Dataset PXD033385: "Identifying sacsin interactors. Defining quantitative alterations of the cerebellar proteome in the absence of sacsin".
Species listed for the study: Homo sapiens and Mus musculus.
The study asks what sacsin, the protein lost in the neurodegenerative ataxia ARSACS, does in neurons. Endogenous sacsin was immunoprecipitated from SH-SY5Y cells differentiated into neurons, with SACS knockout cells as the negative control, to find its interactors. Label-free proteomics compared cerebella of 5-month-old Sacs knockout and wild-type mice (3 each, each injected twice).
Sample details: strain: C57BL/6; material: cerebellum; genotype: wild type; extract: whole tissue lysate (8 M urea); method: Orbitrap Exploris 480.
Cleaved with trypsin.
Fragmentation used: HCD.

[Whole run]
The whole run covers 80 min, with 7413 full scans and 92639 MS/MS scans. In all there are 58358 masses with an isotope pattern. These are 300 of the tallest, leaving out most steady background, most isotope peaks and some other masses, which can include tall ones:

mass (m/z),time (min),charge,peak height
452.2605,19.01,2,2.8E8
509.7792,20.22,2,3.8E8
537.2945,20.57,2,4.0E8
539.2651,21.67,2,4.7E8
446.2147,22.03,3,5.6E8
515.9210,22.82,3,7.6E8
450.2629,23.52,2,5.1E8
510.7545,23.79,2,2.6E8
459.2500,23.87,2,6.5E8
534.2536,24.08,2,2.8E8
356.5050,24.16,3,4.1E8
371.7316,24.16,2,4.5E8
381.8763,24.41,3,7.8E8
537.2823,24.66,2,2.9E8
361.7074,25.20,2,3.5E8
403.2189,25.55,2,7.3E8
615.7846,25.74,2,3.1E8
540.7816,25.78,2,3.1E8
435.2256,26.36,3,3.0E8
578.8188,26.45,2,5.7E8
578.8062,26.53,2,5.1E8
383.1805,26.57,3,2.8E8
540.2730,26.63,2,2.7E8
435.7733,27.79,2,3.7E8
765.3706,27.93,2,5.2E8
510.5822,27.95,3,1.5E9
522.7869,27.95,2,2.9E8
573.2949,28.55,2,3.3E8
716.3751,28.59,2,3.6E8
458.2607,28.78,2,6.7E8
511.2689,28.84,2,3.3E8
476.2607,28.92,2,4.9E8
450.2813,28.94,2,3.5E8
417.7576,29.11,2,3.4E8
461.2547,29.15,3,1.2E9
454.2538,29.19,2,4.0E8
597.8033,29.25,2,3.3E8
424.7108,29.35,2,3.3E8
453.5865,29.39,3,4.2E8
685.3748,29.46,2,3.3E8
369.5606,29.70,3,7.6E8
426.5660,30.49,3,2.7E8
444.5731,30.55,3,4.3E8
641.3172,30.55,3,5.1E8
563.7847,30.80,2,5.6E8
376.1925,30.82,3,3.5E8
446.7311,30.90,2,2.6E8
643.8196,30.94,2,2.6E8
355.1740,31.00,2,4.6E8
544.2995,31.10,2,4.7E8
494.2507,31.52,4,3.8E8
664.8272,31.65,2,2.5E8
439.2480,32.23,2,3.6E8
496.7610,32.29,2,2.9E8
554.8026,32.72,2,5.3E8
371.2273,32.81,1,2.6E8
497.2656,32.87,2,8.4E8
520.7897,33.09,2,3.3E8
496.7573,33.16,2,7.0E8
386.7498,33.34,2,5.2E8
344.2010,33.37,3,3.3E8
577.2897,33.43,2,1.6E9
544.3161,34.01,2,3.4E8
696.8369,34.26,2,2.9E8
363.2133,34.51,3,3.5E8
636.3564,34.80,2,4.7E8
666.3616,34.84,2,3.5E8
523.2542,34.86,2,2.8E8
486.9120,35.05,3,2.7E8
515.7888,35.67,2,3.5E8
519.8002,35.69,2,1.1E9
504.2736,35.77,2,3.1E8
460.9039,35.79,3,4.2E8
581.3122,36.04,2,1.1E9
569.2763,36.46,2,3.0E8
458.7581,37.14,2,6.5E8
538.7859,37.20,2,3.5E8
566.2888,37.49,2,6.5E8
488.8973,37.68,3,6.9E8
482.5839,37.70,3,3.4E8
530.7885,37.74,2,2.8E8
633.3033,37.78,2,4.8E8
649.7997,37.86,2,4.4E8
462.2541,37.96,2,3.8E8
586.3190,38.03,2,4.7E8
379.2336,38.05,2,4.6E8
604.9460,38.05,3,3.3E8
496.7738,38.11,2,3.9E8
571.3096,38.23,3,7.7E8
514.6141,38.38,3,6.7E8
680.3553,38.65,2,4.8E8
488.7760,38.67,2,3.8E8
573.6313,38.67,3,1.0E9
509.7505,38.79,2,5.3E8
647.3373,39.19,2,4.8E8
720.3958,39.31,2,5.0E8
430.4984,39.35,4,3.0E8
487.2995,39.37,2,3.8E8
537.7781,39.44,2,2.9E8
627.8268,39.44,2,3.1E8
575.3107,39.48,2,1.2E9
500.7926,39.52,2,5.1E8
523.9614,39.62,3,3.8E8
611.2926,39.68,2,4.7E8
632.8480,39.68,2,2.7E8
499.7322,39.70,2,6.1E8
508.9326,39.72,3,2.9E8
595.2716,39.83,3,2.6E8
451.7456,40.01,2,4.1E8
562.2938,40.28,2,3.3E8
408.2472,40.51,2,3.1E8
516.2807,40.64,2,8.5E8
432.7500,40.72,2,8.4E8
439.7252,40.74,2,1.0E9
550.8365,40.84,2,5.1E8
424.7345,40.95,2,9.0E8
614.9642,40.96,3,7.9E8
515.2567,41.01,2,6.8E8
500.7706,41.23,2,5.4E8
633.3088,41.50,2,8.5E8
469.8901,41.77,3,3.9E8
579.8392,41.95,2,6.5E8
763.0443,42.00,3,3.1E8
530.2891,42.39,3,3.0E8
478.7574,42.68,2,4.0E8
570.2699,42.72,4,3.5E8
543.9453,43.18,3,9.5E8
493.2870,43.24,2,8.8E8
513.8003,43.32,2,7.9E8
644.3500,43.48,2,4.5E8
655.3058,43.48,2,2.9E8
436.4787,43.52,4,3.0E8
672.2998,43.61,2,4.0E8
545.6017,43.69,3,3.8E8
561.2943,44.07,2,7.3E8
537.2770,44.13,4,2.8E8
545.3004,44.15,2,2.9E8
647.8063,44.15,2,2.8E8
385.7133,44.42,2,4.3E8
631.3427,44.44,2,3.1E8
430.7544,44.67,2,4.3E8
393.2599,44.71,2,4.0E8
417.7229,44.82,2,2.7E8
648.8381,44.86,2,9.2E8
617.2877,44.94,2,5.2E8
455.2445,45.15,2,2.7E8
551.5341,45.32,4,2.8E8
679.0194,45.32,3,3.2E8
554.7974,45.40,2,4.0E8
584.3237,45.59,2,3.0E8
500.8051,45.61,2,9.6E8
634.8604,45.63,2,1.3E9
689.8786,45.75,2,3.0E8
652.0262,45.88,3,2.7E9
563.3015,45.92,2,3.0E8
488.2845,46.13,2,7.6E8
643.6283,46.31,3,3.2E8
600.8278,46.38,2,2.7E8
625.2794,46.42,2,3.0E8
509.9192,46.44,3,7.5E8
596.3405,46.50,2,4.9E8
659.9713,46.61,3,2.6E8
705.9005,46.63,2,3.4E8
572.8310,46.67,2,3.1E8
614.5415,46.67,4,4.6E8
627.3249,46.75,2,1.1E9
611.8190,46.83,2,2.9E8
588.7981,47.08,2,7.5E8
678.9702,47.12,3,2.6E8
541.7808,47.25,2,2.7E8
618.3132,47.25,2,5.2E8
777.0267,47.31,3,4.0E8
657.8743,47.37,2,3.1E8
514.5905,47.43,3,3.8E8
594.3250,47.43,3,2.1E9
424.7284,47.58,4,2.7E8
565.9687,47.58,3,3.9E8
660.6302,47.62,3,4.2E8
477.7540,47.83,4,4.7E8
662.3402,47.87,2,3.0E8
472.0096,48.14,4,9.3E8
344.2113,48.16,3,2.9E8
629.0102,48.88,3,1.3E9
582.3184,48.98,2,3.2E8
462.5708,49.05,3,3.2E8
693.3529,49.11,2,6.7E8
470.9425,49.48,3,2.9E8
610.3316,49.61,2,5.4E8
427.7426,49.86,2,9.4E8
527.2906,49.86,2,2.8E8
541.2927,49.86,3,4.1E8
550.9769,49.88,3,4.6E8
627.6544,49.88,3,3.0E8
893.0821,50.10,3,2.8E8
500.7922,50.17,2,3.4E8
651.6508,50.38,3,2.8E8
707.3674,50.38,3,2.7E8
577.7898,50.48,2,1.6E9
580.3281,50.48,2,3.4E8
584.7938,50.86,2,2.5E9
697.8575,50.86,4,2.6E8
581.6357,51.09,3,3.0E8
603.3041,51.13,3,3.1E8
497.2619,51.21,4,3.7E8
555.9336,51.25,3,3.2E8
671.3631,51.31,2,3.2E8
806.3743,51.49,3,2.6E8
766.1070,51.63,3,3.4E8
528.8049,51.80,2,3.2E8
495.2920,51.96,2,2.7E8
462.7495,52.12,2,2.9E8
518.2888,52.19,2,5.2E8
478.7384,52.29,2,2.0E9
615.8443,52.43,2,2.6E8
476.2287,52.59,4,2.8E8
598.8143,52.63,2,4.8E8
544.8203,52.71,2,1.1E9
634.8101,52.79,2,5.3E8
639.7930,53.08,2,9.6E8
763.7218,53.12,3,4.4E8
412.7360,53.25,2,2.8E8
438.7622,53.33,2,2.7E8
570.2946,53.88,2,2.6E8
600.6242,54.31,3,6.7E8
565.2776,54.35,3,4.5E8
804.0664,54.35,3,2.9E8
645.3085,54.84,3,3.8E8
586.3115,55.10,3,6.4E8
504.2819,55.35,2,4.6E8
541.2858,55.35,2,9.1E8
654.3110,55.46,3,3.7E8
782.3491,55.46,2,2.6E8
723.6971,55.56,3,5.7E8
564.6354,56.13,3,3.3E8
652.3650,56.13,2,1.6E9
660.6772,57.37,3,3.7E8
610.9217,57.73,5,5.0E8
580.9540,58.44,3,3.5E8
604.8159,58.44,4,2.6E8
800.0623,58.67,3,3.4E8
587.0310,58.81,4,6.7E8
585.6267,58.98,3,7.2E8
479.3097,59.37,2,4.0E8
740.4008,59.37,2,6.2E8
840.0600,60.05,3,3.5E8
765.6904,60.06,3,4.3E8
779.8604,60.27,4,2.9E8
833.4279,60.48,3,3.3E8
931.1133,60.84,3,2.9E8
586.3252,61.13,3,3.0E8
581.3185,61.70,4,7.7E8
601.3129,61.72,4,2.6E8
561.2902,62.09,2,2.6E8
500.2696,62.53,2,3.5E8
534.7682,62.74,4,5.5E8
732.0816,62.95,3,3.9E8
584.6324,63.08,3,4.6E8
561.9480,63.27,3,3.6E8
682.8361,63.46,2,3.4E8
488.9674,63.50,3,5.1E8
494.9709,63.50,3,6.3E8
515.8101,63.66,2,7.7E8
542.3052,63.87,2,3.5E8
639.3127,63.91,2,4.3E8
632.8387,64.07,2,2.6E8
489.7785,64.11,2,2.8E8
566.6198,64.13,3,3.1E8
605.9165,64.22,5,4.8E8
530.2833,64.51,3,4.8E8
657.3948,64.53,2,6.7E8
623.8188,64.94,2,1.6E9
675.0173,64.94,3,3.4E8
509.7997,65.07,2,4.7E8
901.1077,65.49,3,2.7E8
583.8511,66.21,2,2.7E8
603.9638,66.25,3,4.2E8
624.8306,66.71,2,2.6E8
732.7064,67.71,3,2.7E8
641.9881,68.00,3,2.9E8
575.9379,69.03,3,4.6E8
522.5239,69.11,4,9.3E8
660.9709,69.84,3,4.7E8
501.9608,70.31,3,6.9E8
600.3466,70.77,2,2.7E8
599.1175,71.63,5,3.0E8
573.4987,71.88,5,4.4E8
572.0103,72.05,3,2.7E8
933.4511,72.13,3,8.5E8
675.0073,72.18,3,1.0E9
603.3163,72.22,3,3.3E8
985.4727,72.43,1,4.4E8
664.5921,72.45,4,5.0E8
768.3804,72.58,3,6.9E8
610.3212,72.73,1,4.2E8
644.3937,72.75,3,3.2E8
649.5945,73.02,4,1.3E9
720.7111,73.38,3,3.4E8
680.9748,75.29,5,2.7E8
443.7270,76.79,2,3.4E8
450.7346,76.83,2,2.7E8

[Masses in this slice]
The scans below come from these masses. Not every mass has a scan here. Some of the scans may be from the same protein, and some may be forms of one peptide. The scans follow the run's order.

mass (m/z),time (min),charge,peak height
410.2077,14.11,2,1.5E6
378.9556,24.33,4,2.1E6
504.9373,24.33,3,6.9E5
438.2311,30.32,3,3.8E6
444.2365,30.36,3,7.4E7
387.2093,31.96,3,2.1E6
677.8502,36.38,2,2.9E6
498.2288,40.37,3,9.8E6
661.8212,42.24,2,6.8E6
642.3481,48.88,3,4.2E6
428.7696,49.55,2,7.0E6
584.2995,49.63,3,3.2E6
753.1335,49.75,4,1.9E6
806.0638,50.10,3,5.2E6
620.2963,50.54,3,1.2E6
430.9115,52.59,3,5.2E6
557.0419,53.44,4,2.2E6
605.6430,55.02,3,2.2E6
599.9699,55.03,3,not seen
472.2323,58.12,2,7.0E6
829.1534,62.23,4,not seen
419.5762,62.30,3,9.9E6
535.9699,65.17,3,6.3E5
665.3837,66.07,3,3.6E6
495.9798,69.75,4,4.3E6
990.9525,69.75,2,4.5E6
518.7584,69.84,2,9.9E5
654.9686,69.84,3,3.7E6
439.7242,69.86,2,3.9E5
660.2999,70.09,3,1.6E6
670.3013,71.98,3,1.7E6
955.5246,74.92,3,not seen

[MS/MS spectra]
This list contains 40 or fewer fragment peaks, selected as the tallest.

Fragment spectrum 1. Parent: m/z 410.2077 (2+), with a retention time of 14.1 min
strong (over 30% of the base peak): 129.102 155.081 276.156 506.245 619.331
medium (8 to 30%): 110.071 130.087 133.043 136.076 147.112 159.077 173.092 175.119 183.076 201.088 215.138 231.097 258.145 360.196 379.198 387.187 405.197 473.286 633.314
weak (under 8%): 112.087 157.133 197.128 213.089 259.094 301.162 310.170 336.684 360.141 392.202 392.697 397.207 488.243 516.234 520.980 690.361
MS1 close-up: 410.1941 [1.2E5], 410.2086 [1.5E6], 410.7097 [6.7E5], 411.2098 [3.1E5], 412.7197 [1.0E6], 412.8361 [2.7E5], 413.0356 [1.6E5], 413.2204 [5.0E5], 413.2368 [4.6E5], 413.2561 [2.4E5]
Plausible peptides:
1. EALTEEK - 98%
Protein: Ubiquitin-like modifier-activating enzyme 1 (Uba1, Q02053) (or a close relative)
Assignments: 147.112 y1; 276.156 y2; 405.197 y3; 506.245 y4; 619.331 y5; 310.170 y5++; 690.361 y6; 201.088 b2; 129.102 y1-H2O; 130.087 y1-NH3; 258.145 y2-H2O; 387.187 y3-H2O; 301.162 y5-H2O++; 336.684 y6-H2O++; 183.076 b2-H2O; 397.207 b4-H2O; 173.092 a2; 197.128 int(LT-H2O); 215.138 int(LT); 231.097 int(TE); 259.094 int(EE); 360.141 int(TEE)

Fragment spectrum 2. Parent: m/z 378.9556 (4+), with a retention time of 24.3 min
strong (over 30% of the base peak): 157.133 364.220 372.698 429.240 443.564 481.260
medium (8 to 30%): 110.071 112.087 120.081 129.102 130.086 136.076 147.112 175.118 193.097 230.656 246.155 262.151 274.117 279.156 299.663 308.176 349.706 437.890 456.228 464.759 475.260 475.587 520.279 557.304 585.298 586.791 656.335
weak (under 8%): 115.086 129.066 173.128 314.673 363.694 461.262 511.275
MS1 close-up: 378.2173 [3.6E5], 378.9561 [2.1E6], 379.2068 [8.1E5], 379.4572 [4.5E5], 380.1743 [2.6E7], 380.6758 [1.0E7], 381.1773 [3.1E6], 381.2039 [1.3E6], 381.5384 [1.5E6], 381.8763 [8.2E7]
Plausible peptides:
1. AIRDEAIEHFRR - 99%
Protein: Complex I intermediate-associated protein 30, mitochondrial (Ndufaf1, Q9CWX2)
Assignments: 175.118 y1; 308.176 y4++; 372.698 y5++; 429.240 y6++; 464.759 y7++; 586.791 y9++; 443.564 y10+++; 481.260 y11+++; 585.298 b5; 656.335 b6; 461.262 y3-NH3; 299.663 y4-NH3++; 363.694 y5-H2O++; 520.279 y8-H2O++; 157.133 a2; 557.304 a5; 110.071 Imm-H; 112.087 Imm-R-NH3; 120.081 Imm-F

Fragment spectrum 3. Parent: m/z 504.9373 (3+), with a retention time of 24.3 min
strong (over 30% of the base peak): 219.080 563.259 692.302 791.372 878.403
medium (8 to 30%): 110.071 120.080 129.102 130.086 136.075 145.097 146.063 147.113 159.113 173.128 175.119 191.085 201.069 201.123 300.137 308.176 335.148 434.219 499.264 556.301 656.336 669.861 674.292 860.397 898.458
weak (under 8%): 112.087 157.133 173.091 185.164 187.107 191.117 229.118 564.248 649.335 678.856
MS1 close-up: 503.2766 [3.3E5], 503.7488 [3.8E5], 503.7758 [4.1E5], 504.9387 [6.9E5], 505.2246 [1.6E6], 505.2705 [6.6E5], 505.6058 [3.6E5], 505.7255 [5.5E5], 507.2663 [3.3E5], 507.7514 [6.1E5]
The same neutral mass as scan 2, in a different charge state and at about the same time. The peaks in common include that scan's b6, y1 and y4++.
Plausible peptides:
1. AIRDEAIEHFRR - 90%
Protein: Complex I intermediate-associated protein 30, mitochondrial (Ndufaf1, Q9CWX2)
Assignments: 175.119 y1; 308.176 y4++; 656.336 b6; 898.458 b8; 157.133 a2; 499.264 precursor-NH3+++; 110.071 Imm-H; 112.087 Imm-R-NH3; 120.080 Imm-F

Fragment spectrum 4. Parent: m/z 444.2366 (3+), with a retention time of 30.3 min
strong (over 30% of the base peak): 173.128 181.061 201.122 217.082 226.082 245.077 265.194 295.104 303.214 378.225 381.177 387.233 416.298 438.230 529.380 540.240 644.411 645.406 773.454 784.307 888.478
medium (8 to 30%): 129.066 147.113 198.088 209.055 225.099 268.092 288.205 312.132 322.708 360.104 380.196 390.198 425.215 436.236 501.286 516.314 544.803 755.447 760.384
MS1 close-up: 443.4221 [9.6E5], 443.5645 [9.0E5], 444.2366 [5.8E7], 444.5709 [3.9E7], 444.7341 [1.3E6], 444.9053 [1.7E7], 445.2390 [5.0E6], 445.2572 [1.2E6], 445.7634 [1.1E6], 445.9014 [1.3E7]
Plausible peptides:
1. QNSLDEDLIRK - 99%
Protein: Ubiquitin-like modifier-activating enzyme 1 (Uba1, Q02053)
Assignments: 147.113 y1; 303.214 y2; 416.298 y3; 529.380 y4; 265.194 y4++; 644.411 y5; 322.708 y5++; 773.454 y6; 387.233 y6++; 888.478 y7; 501.286 y8++; 544.803 y9++; 755.447 y6-H2O; 378.225 y6-H2O++; 225.099 b2-H2O; 226.082 b2-NH3; 312.132 b3-H2O; 425.215 b4-H2O; 540.240 b5-H2O; 784.307 b7-H2O; 438.230 precursor-H2O+++; 173.128 int(SL-CO); 201.122 int(SL); 217.082 int(DE-CO); 245.077 int(DE); 360.104 int(DED)

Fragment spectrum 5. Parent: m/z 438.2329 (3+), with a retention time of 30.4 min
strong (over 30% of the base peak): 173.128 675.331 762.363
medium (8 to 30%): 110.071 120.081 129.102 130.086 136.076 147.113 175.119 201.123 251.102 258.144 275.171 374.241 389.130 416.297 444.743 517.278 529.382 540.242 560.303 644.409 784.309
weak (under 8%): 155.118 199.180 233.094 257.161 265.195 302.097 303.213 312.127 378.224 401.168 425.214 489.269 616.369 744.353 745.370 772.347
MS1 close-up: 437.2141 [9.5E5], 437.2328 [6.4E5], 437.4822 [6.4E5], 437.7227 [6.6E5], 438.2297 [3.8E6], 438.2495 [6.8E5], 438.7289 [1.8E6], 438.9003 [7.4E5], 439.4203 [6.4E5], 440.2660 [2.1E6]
Plausible peptides:
1. QNSLDE(-18.01)DLIRK - 45%
2. QNS(-18.01)LDEDLIRK - 35%
Protein: Ubiquitin-like modifier-activating enzyme 1 (Uba1, Q02053), if the peptide is right
Assignments, assuming the first: 147.113 y1; 303.213 y2; 416.297 y3; 529.382 y4; 265.195 y4++; 644.409 y5; 378.224 y6++; 784.309 b7; 129.102 y1-H2O; 130.086 y1-NH3; 312.127 b3-H2O; 425.214 b4-H2O; 540.242 b5-H2O

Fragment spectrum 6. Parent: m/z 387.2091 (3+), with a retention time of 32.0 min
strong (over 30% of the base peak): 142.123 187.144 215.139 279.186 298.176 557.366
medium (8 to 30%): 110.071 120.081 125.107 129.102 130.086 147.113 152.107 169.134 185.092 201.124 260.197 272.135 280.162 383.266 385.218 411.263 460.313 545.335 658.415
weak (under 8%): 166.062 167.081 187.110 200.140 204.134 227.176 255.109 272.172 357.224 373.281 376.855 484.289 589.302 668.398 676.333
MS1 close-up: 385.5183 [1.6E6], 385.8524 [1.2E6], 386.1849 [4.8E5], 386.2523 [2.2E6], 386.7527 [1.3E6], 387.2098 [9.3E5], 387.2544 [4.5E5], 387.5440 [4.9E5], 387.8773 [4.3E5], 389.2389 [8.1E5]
Plausible peptides:
1. DRIVSMT(-18.01)LDK - 25%
2. DRIVSMTLD(-18.01)K - 10%
Protein: Cohesin subunit SA-1 (Stag1, Q9D3E6) (or a close relative), if the peptide is right
Assignments, assuming the first: 147.113 y1; 589.302 y5; 676.333 y6; 272.135 b2; 385.218 b3; 484.289 b4; 129.102 y1-H2O; 130.086 y1-NH3; 255.109 b2-NH3; 357.224 a3

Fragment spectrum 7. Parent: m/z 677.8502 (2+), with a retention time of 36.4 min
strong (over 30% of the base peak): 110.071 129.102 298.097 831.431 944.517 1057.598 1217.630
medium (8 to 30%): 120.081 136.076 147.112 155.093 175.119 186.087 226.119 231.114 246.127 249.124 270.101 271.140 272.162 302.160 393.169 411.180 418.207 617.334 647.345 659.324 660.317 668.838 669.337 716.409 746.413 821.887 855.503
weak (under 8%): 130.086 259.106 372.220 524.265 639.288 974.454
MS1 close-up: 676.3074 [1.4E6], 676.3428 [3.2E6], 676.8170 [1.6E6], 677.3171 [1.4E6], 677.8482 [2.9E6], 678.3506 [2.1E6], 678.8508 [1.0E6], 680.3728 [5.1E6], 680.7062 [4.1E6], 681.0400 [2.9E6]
Plausible peptides:
1. HC(+57.02)ILDVSANAVR - 99%
Protein: Disks large homolog 4 (Dlg4, Q62108)
Assignments: 175.119 y1; 617.334 y6; 716.409 y7; 831.431 y8; 944.517 y9; 1057.598 y10; 1217.630 y11; 298.097 b2; 411.180 b3; 524.265 b4; 639.288 b5; 393.169 b3-H2O; 270.101 a2; 668.838 precursor-H2O++; 669.337 precursor-NH3++; 186.087 int(AN); 110.071 Imm-H

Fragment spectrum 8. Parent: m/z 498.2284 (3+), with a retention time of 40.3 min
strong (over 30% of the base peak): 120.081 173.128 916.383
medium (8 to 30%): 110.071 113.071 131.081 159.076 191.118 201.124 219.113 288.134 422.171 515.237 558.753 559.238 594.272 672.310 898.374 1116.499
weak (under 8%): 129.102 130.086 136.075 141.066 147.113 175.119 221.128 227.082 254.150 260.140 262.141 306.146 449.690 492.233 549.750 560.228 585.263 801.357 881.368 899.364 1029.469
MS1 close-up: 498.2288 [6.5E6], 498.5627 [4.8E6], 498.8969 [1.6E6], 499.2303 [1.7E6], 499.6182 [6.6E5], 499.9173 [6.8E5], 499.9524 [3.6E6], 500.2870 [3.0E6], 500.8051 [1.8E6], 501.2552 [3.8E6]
Plausible peptides:
1. GTFASLS(+27.99)ELHC(+57.02)DK - 90%
Protein: Hemoglobin subunit beta-1 (Hbb-b1, P02088) (or a close relative)
Assignments: 147.113 y1; 262.141 y2; 422.171 y3; 672.310 y5; 801.357 y6; 916.383 y7; 1029.469 y8; 515.237 y8++; 1116.499 y9; 558.753 y9++; 594.272 y10++; 159.076 b2; 306.146 b3; 129.102 y1-H2O; 130.086 y1-NH3; 898.374 y7-H2O; 899.364 y7-NH3; 449.690 y7-H2O++; 549.750 y9-H2O++; 585.263 y10-H2O++; 141.066 b2-H2O; 288.134 b3-H2O; 131.081 a2; 173.128 int(SL-CO); 191.118 int(FA-CO); 201.124 int(SL); 219.113 int(FA); 110.071 Imm-H; 120.081 Imm-F

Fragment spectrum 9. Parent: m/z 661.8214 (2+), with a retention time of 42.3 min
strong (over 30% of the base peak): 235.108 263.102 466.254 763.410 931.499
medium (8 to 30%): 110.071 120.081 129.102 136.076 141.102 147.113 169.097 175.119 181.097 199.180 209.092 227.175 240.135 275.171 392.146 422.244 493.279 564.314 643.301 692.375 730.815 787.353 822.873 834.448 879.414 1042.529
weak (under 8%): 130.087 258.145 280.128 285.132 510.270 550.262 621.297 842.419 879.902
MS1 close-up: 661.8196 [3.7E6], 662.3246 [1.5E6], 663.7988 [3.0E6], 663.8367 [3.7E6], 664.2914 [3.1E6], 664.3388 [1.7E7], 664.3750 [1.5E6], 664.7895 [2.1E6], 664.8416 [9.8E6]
Plausible peptides:
1. DFT(+27.99)PAAQAAFQK - 90%
Protein: Hemoglobin subunit beta-1 (Hbb-b1, P02088) (or a close relative)
Assignments: 147.113 y1; 275.171 y2; 422.244 y3; 493.279 y4; 564.314 y5; 692.375 y6; 763.410 y7; 834.448 y8; 931.499 y9; 466.254 y9++; 263.102 b2; 392.146 b3; 129.102 y1-H2O; 130.087 y1-NH3; 258.145 y2-NH3; 1042.529 y10-H2O; 235.108 a2; 141.102 int(PA-CO); 169.097 int(PA); 240.135 int(PAA); 510.270 int(PAAQAA); 120.081 Imm-F

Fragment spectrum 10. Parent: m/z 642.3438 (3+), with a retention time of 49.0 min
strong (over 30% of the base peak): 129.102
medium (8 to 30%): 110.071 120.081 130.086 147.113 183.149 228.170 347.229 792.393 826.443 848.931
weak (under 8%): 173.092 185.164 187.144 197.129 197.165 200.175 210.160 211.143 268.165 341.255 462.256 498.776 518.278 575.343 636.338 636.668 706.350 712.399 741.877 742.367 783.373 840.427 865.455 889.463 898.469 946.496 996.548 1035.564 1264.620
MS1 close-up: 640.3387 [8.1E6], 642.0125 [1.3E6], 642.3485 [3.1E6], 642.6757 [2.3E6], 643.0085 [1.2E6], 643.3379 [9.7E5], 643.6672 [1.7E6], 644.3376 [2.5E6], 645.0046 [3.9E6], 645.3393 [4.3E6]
Plausible peptides:
1. KVITAFNDD(-18.01)LNHLDSLK - 60%
2. KVITAFND(-18.01)DLNHLDSLK - 15%
3. KVIT(-18.01)AFNDDLNHLDSLK - 10%
Protein: a variant or close relative of Hemoglobin subunit beta-1 (Hbb-b1, P02088)
Assignments, assuming the first: 147.113 y1; 347.229 y3; 462.256 y4; 575.343 y5; 712.399 y6; 826.443 y7; 742.367 y13++; 228.170 b2; 341.255 b3; 129.102 y1-H2O; 130.086 y1-NH3; 840.427 y15-H2O++; 210.160 b2-H2O; 211.143 b2-NH3; 200.175 a2; 636.338 precursor-H2O+++; 636.668 precursor-NH3+++; 173.092 int(TA); 110.071 Imm-H; 120.081 Imm-F

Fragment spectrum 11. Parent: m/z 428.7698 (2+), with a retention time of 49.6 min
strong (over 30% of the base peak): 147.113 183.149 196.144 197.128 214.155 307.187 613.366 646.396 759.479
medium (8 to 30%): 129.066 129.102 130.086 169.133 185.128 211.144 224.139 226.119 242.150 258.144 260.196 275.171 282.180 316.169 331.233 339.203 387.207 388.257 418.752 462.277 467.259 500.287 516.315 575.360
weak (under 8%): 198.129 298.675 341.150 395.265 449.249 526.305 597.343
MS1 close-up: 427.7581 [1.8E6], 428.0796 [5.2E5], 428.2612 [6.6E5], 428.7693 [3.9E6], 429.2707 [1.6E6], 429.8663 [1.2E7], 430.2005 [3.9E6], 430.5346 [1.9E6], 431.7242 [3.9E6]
Plausible peptides:
1. PIALMALK - 99%
Protein: Guanylate cyclase soluble subunit alpha-2 (Gucy1a2, F8VQK3)
Assignments: 147.113 y1; 260.196 y2; 331.233 y3; 462.277 y4; 575.360 y5; 646.396 y6; 759.479 y7; 211.144 b2; 282.180 b3; 395.265 b4; 526.305 b5; 597.343 b6; 129.102 y1-H2O; 130.086 y1-NH3; 183.149 a2; 316.169 int(ALM); 387.207 int(ALMA)

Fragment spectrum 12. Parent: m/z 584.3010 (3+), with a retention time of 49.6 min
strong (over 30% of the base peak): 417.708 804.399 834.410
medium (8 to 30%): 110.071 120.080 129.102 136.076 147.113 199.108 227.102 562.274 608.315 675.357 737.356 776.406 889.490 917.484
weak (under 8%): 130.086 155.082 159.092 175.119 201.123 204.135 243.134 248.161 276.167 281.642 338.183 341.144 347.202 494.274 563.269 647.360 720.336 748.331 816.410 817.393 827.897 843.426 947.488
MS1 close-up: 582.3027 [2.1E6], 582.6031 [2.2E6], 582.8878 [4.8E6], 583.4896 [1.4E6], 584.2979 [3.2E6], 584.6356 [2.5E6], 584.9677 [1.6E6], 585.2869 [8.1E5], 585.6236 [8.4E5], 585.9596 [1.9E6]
Plausible peptides:
1. NRYQLEIPENFATR - 99%
Protein: DNA mismatch repair protein Msh6 (Msh6, P54276)
Assignments: 175.119 y1; 276.167 y2; 347.202 y3; 494.274 y4; 608.315 y5; 737.356 y6; 834.410 y7; 417.708 y7++; 947.488 y8; 562.274 b4; 281.642 b4++; 675.357 b5; 338.183 b5++; 804.399 b6; 917.484 b7; 720.336 y6-NH3; 817.393 y7-NH3; 647.360 a5; 776.406 a6; 889.490 a7; 199.108 int(PE-CO); 227.102 int(PE); 243.134 int(LE); 341.144 int(PEN); 120.080 Imm-F; 136.076 Imm-Y

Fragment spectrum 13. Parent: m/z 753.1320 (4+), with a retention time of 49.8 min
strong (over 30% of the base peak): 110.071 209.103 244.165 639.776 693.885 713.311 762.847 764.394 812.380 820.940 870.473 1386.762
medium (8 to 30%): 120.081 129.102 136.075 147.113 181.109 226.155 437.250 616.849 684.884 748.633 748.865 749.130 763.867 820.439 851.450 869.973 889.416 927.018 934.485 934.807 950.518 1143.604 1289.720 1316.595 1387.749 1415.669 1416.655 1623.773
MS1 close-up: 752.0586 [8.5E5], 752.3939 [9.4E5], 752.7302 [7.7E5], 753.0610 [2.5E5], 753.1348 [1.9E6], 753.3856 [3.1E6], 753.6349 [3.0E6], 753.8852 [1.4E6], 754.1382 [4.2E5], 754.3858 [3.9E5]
Plausible peptides:
1. HAYGDQYRATDFVVPGPGKVEITYTPK - 90%
Protein: Isocitrate dehydrogenase [NADP] cytoplasmic (Idh1, O88844)
Assignments: 147.113 y1; 244.165 y2; 851.450 y7; 950.518 y8; 616.849 y11++; 1289.720 y12; 1386.762 y13; 693.885 y13++; 934.485 y25+++; 209.103 b2; 639.776 b11++; 713.311 b12++; 762.847 b13++; 812.380 b14++; 889.416 b16++; 129.102 y1-H2O; 226.155 y2-H2O; 684.884 y13-H2O++; 181.109 a2; 748.633 precursor-H2O++++; 437.250 int(PGPGK); 110.071 Imm-H; 120.081 Imm-F; 136.075 Imm-Y

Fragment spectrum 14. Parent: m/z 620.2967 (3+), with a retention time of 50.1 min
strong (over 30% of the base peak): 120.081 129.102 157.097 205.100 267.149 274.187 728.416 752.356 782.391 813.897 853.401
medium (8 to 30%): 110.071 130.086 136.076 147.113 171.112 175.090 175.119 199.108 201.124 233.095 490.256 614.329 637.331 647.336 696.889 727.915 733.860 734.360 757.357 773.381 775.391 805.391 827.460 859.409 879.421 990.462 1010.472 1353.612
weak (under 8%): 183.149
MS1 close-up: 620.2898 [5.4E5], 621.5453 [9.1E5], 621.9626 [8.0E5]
Plausible peptides:
1. TMLERNNFTDFTDVR - 99%
Protein: Adenosine 5'-monophosphoramidase HINT3 (Hint3, Q9CPS6)
Assignments: 175.119 y1; 274.187 y2; 637.331 y5; 752.356 y6; 853.401 y7; 757.357 y12++; 813.897 y13++; 879.421 y14++; 233.095 b2; 859.409 b7; 805.391 y13-NH3++; 205.100 a2; 120.081 Imm-F

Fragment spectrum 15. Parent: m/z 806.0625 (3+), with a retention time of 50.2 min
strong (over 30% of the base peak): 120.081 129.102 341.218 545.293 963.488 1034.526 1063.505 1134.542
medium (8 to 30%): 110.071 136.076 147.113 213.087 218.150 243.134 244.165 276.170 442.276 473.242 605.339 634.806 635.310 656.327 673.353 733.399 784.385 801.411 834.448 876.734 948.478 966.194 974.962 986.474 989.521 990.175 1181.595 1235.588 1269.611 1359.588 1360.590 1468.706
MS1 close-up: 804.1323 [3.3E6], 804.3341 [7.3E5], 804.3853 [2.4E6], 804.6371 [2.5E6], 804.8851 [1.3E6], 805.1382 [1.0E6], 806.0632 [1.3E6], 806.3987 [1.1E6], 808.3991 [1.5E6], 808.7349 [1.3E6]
Plausible peptides:
1. TRALYQTEAFTADFQQPTEAK - 99%
Protein: Serine protease inhibitor A3K (Serpina3k, P07759)
Assignments: 147.113 y1; 218.150 y2; 545.293 y5; 673.353 y6; 801.411 y7; 948.478 y8; 1063.505 y9; 1134.542 y10; 1235.588 y11; 442.276 b4; 605.339 b5; 733.399 b6; 834.448 b7; 963.488 b8; 1034.526 b9; 1181.595 b10; 1468.706 b13; 129.102 y1-H2O; 656.327 y6-NH3; 784.385 y7-NH3; 473.242 b8-H2O++; 120.081 Imm-F; 136.076 Imm-Y

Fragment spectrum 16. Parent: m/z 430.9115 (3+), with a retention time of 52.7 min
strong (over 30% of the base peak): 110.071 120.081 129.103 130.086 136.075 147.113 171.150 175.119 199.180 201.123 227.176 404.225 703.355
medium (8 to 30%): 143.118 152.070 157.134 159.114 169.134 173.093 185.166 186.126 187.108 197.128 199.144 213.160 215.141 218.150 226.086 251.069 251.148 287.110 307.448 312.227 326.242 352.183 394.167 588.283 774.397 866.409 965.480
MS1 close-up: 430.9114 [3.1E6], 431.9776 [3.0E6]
Plausible peptides:
1. LLVVYPW(+15.99)TQR - 60%
2. LLVVYP(+15.99)WTQR - 10%
Protein: Hemoglobin subunit beta-1 (Hbb-b1, P02088) (or a close relative), if the peptide is right
Assignments, assuming the first: 175.119 y1; 404.225 y3; 703.355 y5; 352.183 y5++; 866.409 y6; 965.480 y7; 227.176 b2; 326.242 b3; 588.283 y4-H2O; 199.180 a2; 312.227 int(LVV); 136.075 Imm-Y

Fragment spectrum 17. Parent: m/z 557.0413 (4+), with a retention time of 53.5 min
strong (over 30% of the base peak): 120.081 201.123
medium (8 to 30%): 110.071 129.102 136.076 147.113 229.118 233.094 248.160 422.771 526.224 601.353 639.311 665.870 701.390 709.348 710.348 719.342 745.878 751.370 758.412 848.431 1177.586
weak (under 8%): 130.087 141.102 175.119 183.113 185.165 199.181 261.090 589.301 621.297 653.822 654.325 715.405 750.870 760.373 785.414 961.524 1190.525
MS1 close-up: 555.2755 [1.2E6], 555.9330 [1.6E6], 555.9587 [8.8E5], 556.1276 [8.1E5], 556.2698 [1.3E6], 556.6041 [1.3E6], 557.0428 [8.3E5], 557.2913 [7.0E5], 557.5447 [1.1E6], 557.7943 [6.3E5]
Plausible peptides:
1. HSDVSLANAELEDSRISLLR - 90%
Protein: Regulating synaptic membrane exocytosis protein 2 (Rims2, Q9EQZ7)
Assignments: 175.119 y1; 422.771 y7++; 601.353 y10++; 665.870 y11++; 701.390 y12++; 758.412 y13++; 526.224 b5; 639.311 b6; 710.348 b7; 785.414 y14-NH3++; 621.297 b6-H2O; 110.071 Imm-H

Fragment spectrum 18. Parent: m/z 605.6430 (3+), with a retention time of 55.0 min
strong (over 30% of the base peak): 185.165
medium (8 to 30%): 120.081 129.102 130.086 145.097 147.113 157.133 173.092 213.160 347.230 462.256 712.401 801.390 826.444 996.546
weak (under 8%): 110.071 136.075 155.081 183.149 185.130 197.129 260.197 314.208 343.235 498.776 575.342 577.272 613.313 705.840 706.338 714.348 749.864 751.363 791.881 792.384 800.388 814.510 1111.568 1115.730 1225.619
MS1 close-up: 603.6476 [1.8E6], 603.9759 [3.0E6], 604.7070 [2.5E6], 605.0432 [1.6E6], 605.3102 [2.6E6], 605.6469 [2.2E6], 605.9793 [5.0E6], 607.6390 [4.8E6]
Plausible peptides:
1. VITAFNDDLNHLDSLK - 90%
Protein: a variant or close relative of Hemoglobin subunit beta-1 (Hbb-b1, P02088)
Assignments: 147.113 y1; 260.197 y2; 347.230 y3; 462.256 y4; 575.342 y5; 712.401 y6; 826.444 y7; 751.363 y13++; 213.160 b2; 314.208 b3; 129.102 y1-H2O; 130.086 y1-NH3; 185.165 a2; 145.097 int(TA-CO); 155.081 int(TA-H2O); 173.092 int(TA); 110.071 Imm-H; 120.081 Imm-F

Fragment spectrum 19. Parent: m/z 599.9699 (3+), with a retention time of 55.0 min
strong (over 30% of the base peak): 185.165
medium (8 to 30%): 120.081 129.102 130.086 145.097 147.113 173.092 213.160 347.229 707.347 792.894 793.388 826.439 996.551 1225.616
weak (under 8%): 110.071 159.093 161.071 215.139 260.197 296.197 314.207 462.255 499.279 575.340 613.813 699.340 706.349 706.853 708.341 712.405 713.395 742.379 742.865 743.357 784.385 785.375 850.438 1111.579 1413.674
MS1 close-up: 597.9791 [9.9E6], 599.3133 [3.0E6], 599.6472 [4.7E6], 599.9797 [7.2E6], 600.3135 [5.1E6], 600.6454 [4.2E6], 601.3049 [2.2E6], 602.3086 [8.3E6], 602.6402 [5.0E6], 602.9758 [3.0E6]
Compared with scan 18, the neutral mass is about 17.02 Da lighter. Shared peaks include scan 18's b3, y1, y2, y3, y4, y5, y6 and y7.
Plausible peptides:
1. VITAFN(-17.03)DDLNHLDSLK - 65%
Protein: a variant or close relative of Hemoglobin subunit beta-1 (Hbb-b1, P02088), if the peptide is right
Assignments: 147.113 y1; 260.197 y2; 347.229 y3; 462.255 y4; 575.340 y5; 712.405 y6; 826.439 y7; 1413.674 y12; 213.160 b2; 314.207 b3; 129.102 y1-H2O; 130.086 y1-NH3; 296.197 b3-H2O; 185.165 a2; 145.097 int(TA-CO); 173.092 int(TA); 215.139 int(IT); 110.071 Imm-H; 120.081 Imm-F

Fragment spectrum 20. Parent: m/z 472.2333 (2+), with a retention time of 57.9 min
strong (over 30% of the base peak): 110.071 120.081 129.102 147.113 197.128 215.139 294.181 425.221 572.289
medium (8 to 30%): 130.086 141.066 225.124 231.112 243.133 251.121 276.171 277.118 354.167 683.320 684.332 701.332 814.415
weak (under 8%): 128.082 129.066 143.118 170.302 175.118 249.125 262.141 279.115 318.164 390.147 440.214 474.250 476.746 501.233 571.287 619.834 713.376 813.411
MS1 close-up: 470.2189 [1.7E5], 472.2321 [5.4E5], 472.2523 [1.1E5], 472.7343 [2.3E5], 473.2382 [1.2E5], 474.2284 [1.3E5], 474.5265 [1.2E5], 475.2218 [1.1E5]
Plausible peptides:
1. ELEFMFK - 99%
Protein: C-type lectin domain family 2 member L (Clec2l, P0C7M9)
Assignments: 147.113 y1; 294.181 y2; 425.221 y3; 572.289 y4; 701.332 y5; 814.415 y6; 243.133 b2; 129.102 y1-H2O; 130.086 y1-NH3; 276.171 y2-H2O; 683.320 y5-H2O; 225.124 b2-H2O; 354.167 b3-H2O; 501.233 b4-H2O; 215.139 a2; 249.125 int(EF-CO); 251.121 int(FM-CO); 277.118 int(EF); 279.115 int(FM); 120.081 Imm-F

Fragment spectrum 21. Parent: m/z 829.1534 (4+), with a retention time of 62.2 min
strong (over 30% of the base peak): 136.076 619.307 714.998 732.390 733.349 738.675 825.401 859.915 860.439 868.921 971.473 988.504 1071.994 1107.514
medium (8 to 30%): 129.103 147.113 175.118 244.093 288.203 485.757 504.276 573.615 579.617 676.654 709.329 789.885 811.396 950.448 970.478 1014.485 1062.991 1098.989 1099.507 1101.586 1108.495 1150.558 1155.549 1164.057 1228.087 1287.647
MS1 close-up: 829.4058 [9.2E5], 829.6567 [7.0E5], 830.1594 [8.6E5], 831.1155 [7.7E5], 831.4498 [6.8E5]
Plausible peptides:
1. QRSELEDRHQADIASYQEAIQ(+0.98)QLDAELR - 30%
2. QRSELEDRHQADIASYQ(+0.98)EAIQQLDAELR - 25%
3. QRSELEDRHQADIASYQEAIQQ(+0.98)LDAELR - 20%
4. QRSELEDRHQADIASYQEAIQQLDAELR picked at isotope +1 - 10%
Protein: Neurofilament heavy polypeptide (NEFH, P12036, Homo sapiens)
Assignments, assuming the first: 175.118 y1; 288.203 y2; 1150.558 y20++; 1014.485 b8; 789.885 b13++; 825.401 b14++; 868.921 b15++; 579.617 b15+++; 950.448 b16++; 676.654 b17+++; 859.915 b15-H2O++; 136.076 Imm-Y

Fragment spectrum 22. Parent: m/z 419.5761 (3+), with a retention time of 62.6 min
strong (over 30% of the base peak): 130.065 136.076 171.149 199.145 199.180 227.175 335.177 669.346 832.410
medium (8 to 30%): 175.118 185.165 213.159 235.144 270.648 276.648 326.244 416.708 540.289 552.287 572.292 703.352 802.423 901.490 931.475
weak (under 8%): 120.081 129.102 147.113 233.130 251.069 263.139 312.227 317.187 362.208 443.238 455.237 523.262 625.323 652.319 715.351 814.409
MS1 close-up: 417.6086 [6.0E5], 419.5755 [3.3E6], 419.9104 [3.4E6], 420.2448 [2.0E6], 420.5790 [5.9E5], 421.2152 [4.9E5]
Plausible peptides:
1. LLVVYPWT(-18.01)QR - 85%
Protein: Hemoglobin subunit beta-1 (Hbb-b1, P02088) (or a close relative)
Assignments: 175.118 y1; 572.292 y4; 669.346 y5; 335.177 y5++; 832.410 y6; 416.708 y6++; 931.475 y7; 227.175 b2; 326.244 b3; 652.319 y5-NH3; 199.180 a2; 171.149 int(VV-CO); 185.165 int(LV-CO); 199.145 int(VV); 213.159 int(LV); 235.144 int(VY-CO); 263.139 int(VY); 312.227 int(LVV); 362.208 int(VVY); 136.076 Imm-Y

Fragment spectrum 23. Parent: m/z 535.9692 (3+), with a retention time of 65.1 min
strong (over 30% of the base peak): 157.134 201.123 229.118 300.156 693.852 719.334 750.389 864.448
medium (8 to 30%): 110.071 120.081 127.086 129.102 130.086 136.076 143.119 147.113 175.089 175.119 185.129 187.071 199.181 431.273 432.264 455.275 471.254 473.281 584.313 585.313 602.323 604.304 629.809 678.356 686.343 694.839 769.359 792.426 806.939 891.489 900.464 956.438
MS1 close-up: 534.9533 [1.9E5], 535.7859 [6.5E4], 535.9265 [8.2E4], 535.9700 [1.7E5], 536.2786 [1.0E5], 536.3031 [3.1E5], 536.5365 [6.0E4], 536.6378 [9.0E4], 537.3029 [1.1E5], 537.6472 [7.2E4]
Plausible peptides:
1. LAGTQPLE(-18.01)VLEAVQR - 70%
2. LAGT(-18.01)QPLEVLEAVQR - 15%
Protein: Ubiquitin-like modifier-activating enzyme 1 (Uba1, Q02053)
Assignments, assuming the first: 175.119 y1; 473.281 y4; 602.323 y5; 185.129 b2; 471.254 b5; 792.426 b8; 891.489 b9; 584.313 y5-H2O; 157.134 a2

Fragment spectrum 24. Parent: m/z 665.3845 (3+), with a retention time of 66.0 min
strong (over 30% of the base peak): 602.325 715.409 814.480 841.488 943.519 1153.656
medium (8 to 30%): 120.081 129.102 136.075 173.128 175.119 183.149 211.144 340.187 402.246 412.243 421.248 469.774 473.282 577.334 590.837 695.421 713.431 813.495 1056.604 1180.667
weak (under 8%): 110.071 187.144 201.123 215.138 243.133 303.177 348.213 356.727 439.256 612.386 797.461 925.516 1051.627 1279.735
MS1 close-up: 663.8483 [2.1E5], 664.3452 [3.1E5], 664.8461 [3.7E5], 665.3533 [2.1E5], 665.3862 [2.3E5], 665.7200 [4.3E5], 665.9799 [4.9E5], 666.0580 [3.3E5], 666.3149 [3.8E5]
Plausible peptides:
1. TLRLAGTQPLEVLEAVQR - 99%
Protein: Ubiquitin-like modifier-activating enzyme 1 (Uba1, Q02053)
Assignments: 175.119 y1; 303.177 y2; 402.246 y3; 473.282 y4; 602.325 y5; 715.409 y6; 814.480 y7; 943.519 y8; 1056.604 y9; 1153.656 y10; 577.334 y10++; 215.138 b2; 612.386 b6; 713.431 b7; 841.488 b8; 421.248 b8++; 469.774 b9++; 1051.627 b10; 1180.667 b11; 590.837 b11++; 1279.735 b12; 925.516 y8-H2O; 695.421 b7-H2O; 348.213 b7-H2O++; 412.243 b8-H2O++; 187.144 a2; 813.495 a8; 183.149 int(PL-CO); 211.144 int(PL); 243.133 int(LE); 340.187 int(PLE); 439.256 int(PLEV)

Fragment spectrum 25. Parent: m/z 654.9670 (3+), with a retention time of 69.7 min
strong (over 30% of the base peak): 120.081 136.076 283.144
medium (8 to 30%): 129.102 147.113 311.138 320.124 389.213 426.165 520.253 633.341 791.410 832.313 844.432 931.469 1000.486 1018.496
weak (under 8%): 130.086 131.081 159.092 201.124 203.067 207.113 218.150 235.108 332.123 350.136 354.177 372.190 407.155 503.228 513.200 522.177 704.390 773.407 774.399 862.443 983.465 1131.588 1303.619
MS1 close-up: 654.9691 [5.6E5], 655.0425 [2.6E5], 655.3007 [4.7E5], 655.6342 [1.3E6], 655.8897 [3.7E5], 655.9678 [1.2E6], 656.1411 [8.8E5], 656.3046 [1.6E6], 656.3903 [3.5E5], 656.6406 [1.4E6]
Plausible peptides: none found

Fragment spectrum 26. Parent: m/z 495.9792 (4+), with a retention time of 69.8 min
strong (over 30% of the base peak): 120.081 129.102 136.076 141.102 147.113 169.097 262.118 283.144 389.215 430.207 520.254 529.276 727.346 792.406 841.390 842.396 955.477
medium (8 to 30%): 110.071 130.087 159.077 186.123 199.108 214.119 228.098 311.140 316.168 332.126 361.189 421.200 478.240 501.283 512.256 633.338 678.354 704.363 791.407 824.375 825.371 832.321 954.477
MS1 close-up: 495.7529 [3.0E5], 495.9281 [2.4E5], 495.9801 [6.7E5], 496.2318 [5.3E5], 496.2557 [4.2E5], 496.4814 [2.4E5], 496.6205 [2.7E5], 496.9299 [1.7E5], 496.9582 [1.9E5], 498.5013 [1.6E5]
Plausible peptides:
1. YFDSFGDLSSASAIMGNAK - 90%
Protein: Hemoglobin subunit beta-1 (Hbb-b1, P02088) (or a close relative)
Assignments: 147.113 y1; 389.215 y4; 520.254 y5; 633.338 y6; 791.407 y8; 311.140 b2; 832.321 b7; 129.102 y1-H2O; 130.087 y1-NH3; 283.144 a2; 316.168 int(AIM); 120.081 Imm-F; 136.076 Imm-Y

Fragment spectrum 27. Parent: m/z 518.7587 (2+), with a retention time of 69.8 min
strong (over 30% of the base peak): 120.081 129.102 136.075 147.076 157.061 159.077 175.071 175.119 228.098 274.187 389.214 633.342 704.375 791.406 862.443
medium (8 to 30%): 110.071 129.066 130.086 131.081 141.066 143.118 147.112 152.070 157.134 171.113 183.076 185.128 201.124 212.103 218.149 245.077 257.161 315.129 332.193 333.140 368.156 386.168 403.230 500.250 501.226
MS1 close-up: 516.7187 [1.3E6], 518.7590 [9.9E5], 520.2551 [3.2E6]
Compared with scan 26, this peptide measures about 944.38 Da lighter. Shared peaks include that scan's y1, y4, y6 and y8.
Plausible peptides:
1. SSASAIMGNAK - 99%
Protein: Hemoglobin subunit beta-1 (Hbb-b1, P02088) (or a close relative)
Assignments: 147.112 y1; 218.149 y2; 332.193 y3; 389.214 y4; 633.342 y6; 704.375 y7; 791.406 y8; 862.443 y9; 175.071 b2; 333.140 b4; 129.102 y1-H2O; 130.086 y1-NH3; 201.124 y2-NH3; 157.061 b2-H2O; 228.098 b3-H2O; 315.129 b4-H2O; 386.168 b5-H2O; 147.076 a2; 131.081 int(SA-CO); 141.066 int(SA-H2O); 157.134 int(AI-CO); 159.077 int(SA); 185.128 int(AI)

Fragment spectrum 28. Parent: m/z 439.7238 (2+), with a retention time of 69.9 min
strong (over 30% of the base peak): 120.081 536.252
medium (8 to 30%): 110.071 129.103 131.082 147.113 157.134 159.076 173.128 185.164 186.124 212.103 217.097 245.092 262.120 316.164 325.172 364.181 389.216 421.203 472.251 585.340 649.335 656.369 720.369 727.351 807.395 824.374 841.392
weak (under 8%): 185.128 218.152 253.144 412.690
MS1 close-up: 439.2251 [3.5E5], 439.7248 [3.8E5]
Against scan 27, this peptide measures about 158.07 Da lighter. The two peak together, so the shorter may have broken off the longer in the ion source. The peaks in common include scan 27's y1, y2 and y4.
Plausible peptides:
1. ASAIM(+15.99)GNAK - 99%
Protein: Hemoglobin subunit beta-1 (Hbb-b1, P02088) (or a close relative)
Assignments: 147.113 y1; 218.152 y2; 389.216 y4; 536.252 y5; 649.335 y6; 325.172 y6++; 720.369 y7; 807.395 y8; 159.076 b2; 129.103 y1-H2O; 472.251 y5-CH4SO; 585.340 y6-CH4SO; 212.103 b3-H2O; 131.082 a2

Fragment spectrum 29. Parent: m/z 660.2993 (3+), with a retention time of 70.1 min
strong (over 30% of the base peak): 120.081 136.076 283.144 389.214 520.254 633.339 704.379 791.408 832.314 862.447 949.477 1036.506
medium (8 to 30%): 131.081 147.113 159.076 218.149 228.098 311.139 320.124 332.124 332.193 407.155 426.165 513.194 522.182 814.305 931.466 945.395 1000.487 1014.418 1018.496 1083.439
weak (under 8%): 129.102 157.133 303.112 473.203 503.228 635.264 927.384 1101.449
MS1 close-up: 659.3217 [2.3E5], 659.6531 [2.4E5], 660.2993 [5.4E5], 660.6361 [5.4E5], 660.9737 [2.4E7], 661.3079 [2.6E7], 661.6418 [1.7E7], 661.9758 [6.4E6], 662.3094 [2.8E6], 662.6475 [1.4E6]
Plausible peptides:
1. YFDSFGDLSS(-18.01)ASAIM(+15.99)GNAK - 35%
2. YFDSFGDLS(-18.01)SASAIM(+15.99)GNAK - 30%
3. YFDSFGDLSSAS(-18.01)AIM(+15.99)GNAK - 20%
Protein: Hemoglobin subunit beta-1 (Hbb-b1, P02088) (or a close relative)
Assignments, assuming the first: 147.113 y1; 218.149 y2; 332.193 y3; 389.214 y4; 311.139 b2; 426.165 b3; 513.194 b4; 832.314 b7; 945.395 b8; 1101.449 b10; 129.102 y1-H2O; 814.305 b7-H2O; 927.384 b8-H2O; 1014.418 b9-H2O; 1083.439 b10-H2O; 283.144 a2; 131.081 int(AS-CO); 159.076 int(AS); 228.098 int(SS(-18.01)A); 320.124 int(FGD); 407.155 int(DSFG); 120.081 Imm-F; 136.076 Imm-Y

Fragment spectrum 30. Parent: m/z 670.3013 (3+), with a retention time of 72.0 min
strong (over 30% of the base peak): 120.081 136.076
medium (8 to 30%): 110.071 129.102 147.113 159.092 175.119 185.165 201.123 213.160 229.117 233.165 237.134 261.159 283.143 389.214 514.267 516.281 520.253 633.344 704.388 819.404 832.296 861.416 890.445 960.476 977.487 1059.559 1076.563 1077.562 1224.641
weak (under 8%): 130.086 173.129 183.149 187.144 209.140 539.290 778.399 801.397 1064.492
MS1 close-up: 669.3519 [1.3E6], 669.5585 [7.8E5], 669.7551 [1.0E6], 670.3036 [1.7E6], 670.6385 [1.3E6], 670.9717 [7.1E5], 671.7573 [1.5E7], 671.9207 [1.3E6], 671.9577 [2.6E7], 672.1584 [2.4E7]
Relative to scan 26, this peptide measures about 27.99 Da heavier. Shared peaks include that scan's y1, y4, y5 and y6. Moved by the same mass: that scan's y8 to 819.404.
Plausible peptides:
1. YFDSFGDLSSAS(+27.99)AIMGNAK - 90%
Protein: Hemoglobin subunit beta-1 (Hbb-b1, P02088) (or a close relative)
Assignments: 147.113 y1; 389.214 y4; 520.253 y5; 633.344 y6; 704.388 y7; 819.404 y8; 890.445 y9; 977.487 y10; 1064.492 y11; 129.102 y1-H2O; 130.086 y1-NH3; 201.123 y2-NH3; 801.397 y8-H2O; 283.143 a2; 229.117 int(DL); 120.081 Imm-F; 136.076 Imm-Y

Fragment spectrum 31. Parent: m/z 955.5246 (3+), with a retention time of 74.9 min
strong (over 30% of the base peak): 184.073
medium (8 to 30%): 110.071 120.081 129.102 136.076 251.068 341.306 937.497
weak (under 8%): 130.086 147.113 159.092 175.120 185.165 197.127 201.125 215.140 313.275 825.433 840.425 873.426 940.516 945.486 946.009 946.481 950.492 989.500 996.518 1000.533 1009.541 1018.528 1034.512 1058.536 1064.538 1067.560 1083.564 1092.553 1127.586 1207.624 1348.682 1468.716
Plausible peptides: unknown

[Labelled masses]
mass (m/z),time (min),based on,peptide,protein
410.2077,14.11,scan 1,EALTEEK,Uba1 (or a close relative)
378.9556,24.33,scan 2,AIRDEAIEHFRR,Ndufaf1
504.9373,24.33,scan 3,AIRDEAIEHFRR,Ndufaf1
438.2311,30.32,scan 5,QNSLDE(-18.01)DLIRK (only a guess),"Uba1, if the peptide is right"
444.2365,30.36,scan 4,QNSLDEDLIRK,Uba1
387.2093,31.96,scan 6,DRIVSMT(-18.01)LDK (only a guess),"Stag1 (or a close relative), if the peptide is right"
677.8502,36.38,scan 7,HC(+57.02)ILDVSANAVR,Dlg4
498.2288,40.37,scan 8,GTFASLS(+27.99)ELHC(+57.02)DK,Hbb-b1 (or a close relative)
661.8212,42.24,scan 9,DFT(+27.99)PAAQAAFQK,Hbb-b1 (or a close relative)
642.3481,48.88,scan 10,KVITAFNDD(-18.01)LNHLDSLK (site uncertain),a variant or close relative of Hbb-b1
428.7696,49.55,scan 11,PIALMALK,Gucy1a2
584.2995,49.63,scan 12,NRYQLEIPENFATR,Msh6
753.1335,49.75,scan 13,HAYGDQYRATDFVVPGPGKVEITYTPK,Idh1
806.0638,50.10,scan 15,TRALYQTEAFTADFQQPTEAK,Serpina3k
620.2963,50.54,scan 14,TMLERNNFTDFTDVR,Hint3
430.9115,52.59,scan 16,LLVVYPW(+15.99)TQR (uncertain),"Hbb-b1 (or a close relative), if the peptide is right"
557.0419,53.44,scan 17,HSDVSLANAELEDSRISLLR,Rims2
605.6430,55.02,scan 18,VITAFNDDLNHLDSLK,a variant or close relative of Hbb-b1
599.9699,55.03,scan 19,VITAFN(-17.03)DDLNHLDSLK (uncertain),"a variant or close relative of Hbb-b1, if the peptide is right"
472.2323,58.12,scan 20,ELEFMFK,Clec2l
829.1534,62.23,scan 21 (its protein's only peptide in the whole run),QRSELEDRHQADIASYQEAIQ(+0.98)QLDAELR (uncertain),NEFH (rests on one peptide)
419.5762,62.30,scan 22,LLVVYPWT(-18.01)QR,Hbb-b1 (or a close relative)
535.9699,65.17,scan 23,LAGTQPLE(-18.01)VLEAVQR (site uncertain),Uba1
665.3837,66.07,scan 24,TLRLAGTQPLEVLEAVQR,Uba1
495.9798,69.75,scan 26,YFDSFGDLSSASAIMGNAK,Hbb-b1 (or a close relative)
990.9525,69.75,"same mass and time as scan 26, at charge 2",YFDSFGDLSSASAIMGNAK,Hbb-b1 (or a close relative)
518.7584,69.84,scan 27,SSASAIMGNAK,Hbb-b1 (or a close relative)
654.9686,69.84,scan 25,unknown,-
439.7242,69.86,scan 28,ASAIM(+15.99)GNAK,Hbb-b1 (or a close relative)
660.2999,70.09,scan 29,YFDSFGDLSS(-18.01)ASAIM(+15.99)GNAK (site uncertain),Hbb-b1 (or a close relative)
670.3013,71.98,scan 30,YFDSFGDLSSAS(+27.99)AIMGNAK,Hbb-b1 (or a close relative)
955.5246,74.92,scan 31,unknown,-

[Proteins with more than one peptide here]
- Scans 1, 4, 23 and 24: 4 peptides of Ubiquitin-like modifier-activating enzyme 1 (Uba1, Q02053). These scans cover residues 375-385, 437-443 and 676-693 of its 1058 residues. 1 of the peptides could also come from a close relative. Scan 5 may belong here too.
- Scans 8, 9, 10, 18, 22, 26, 27, 28, 29 and 30: 8 peptides of Hemoglobin subunit beta-1 (Hbb-b1, P02088) or of its close relatives. Scans 16 and 19 may belong here too.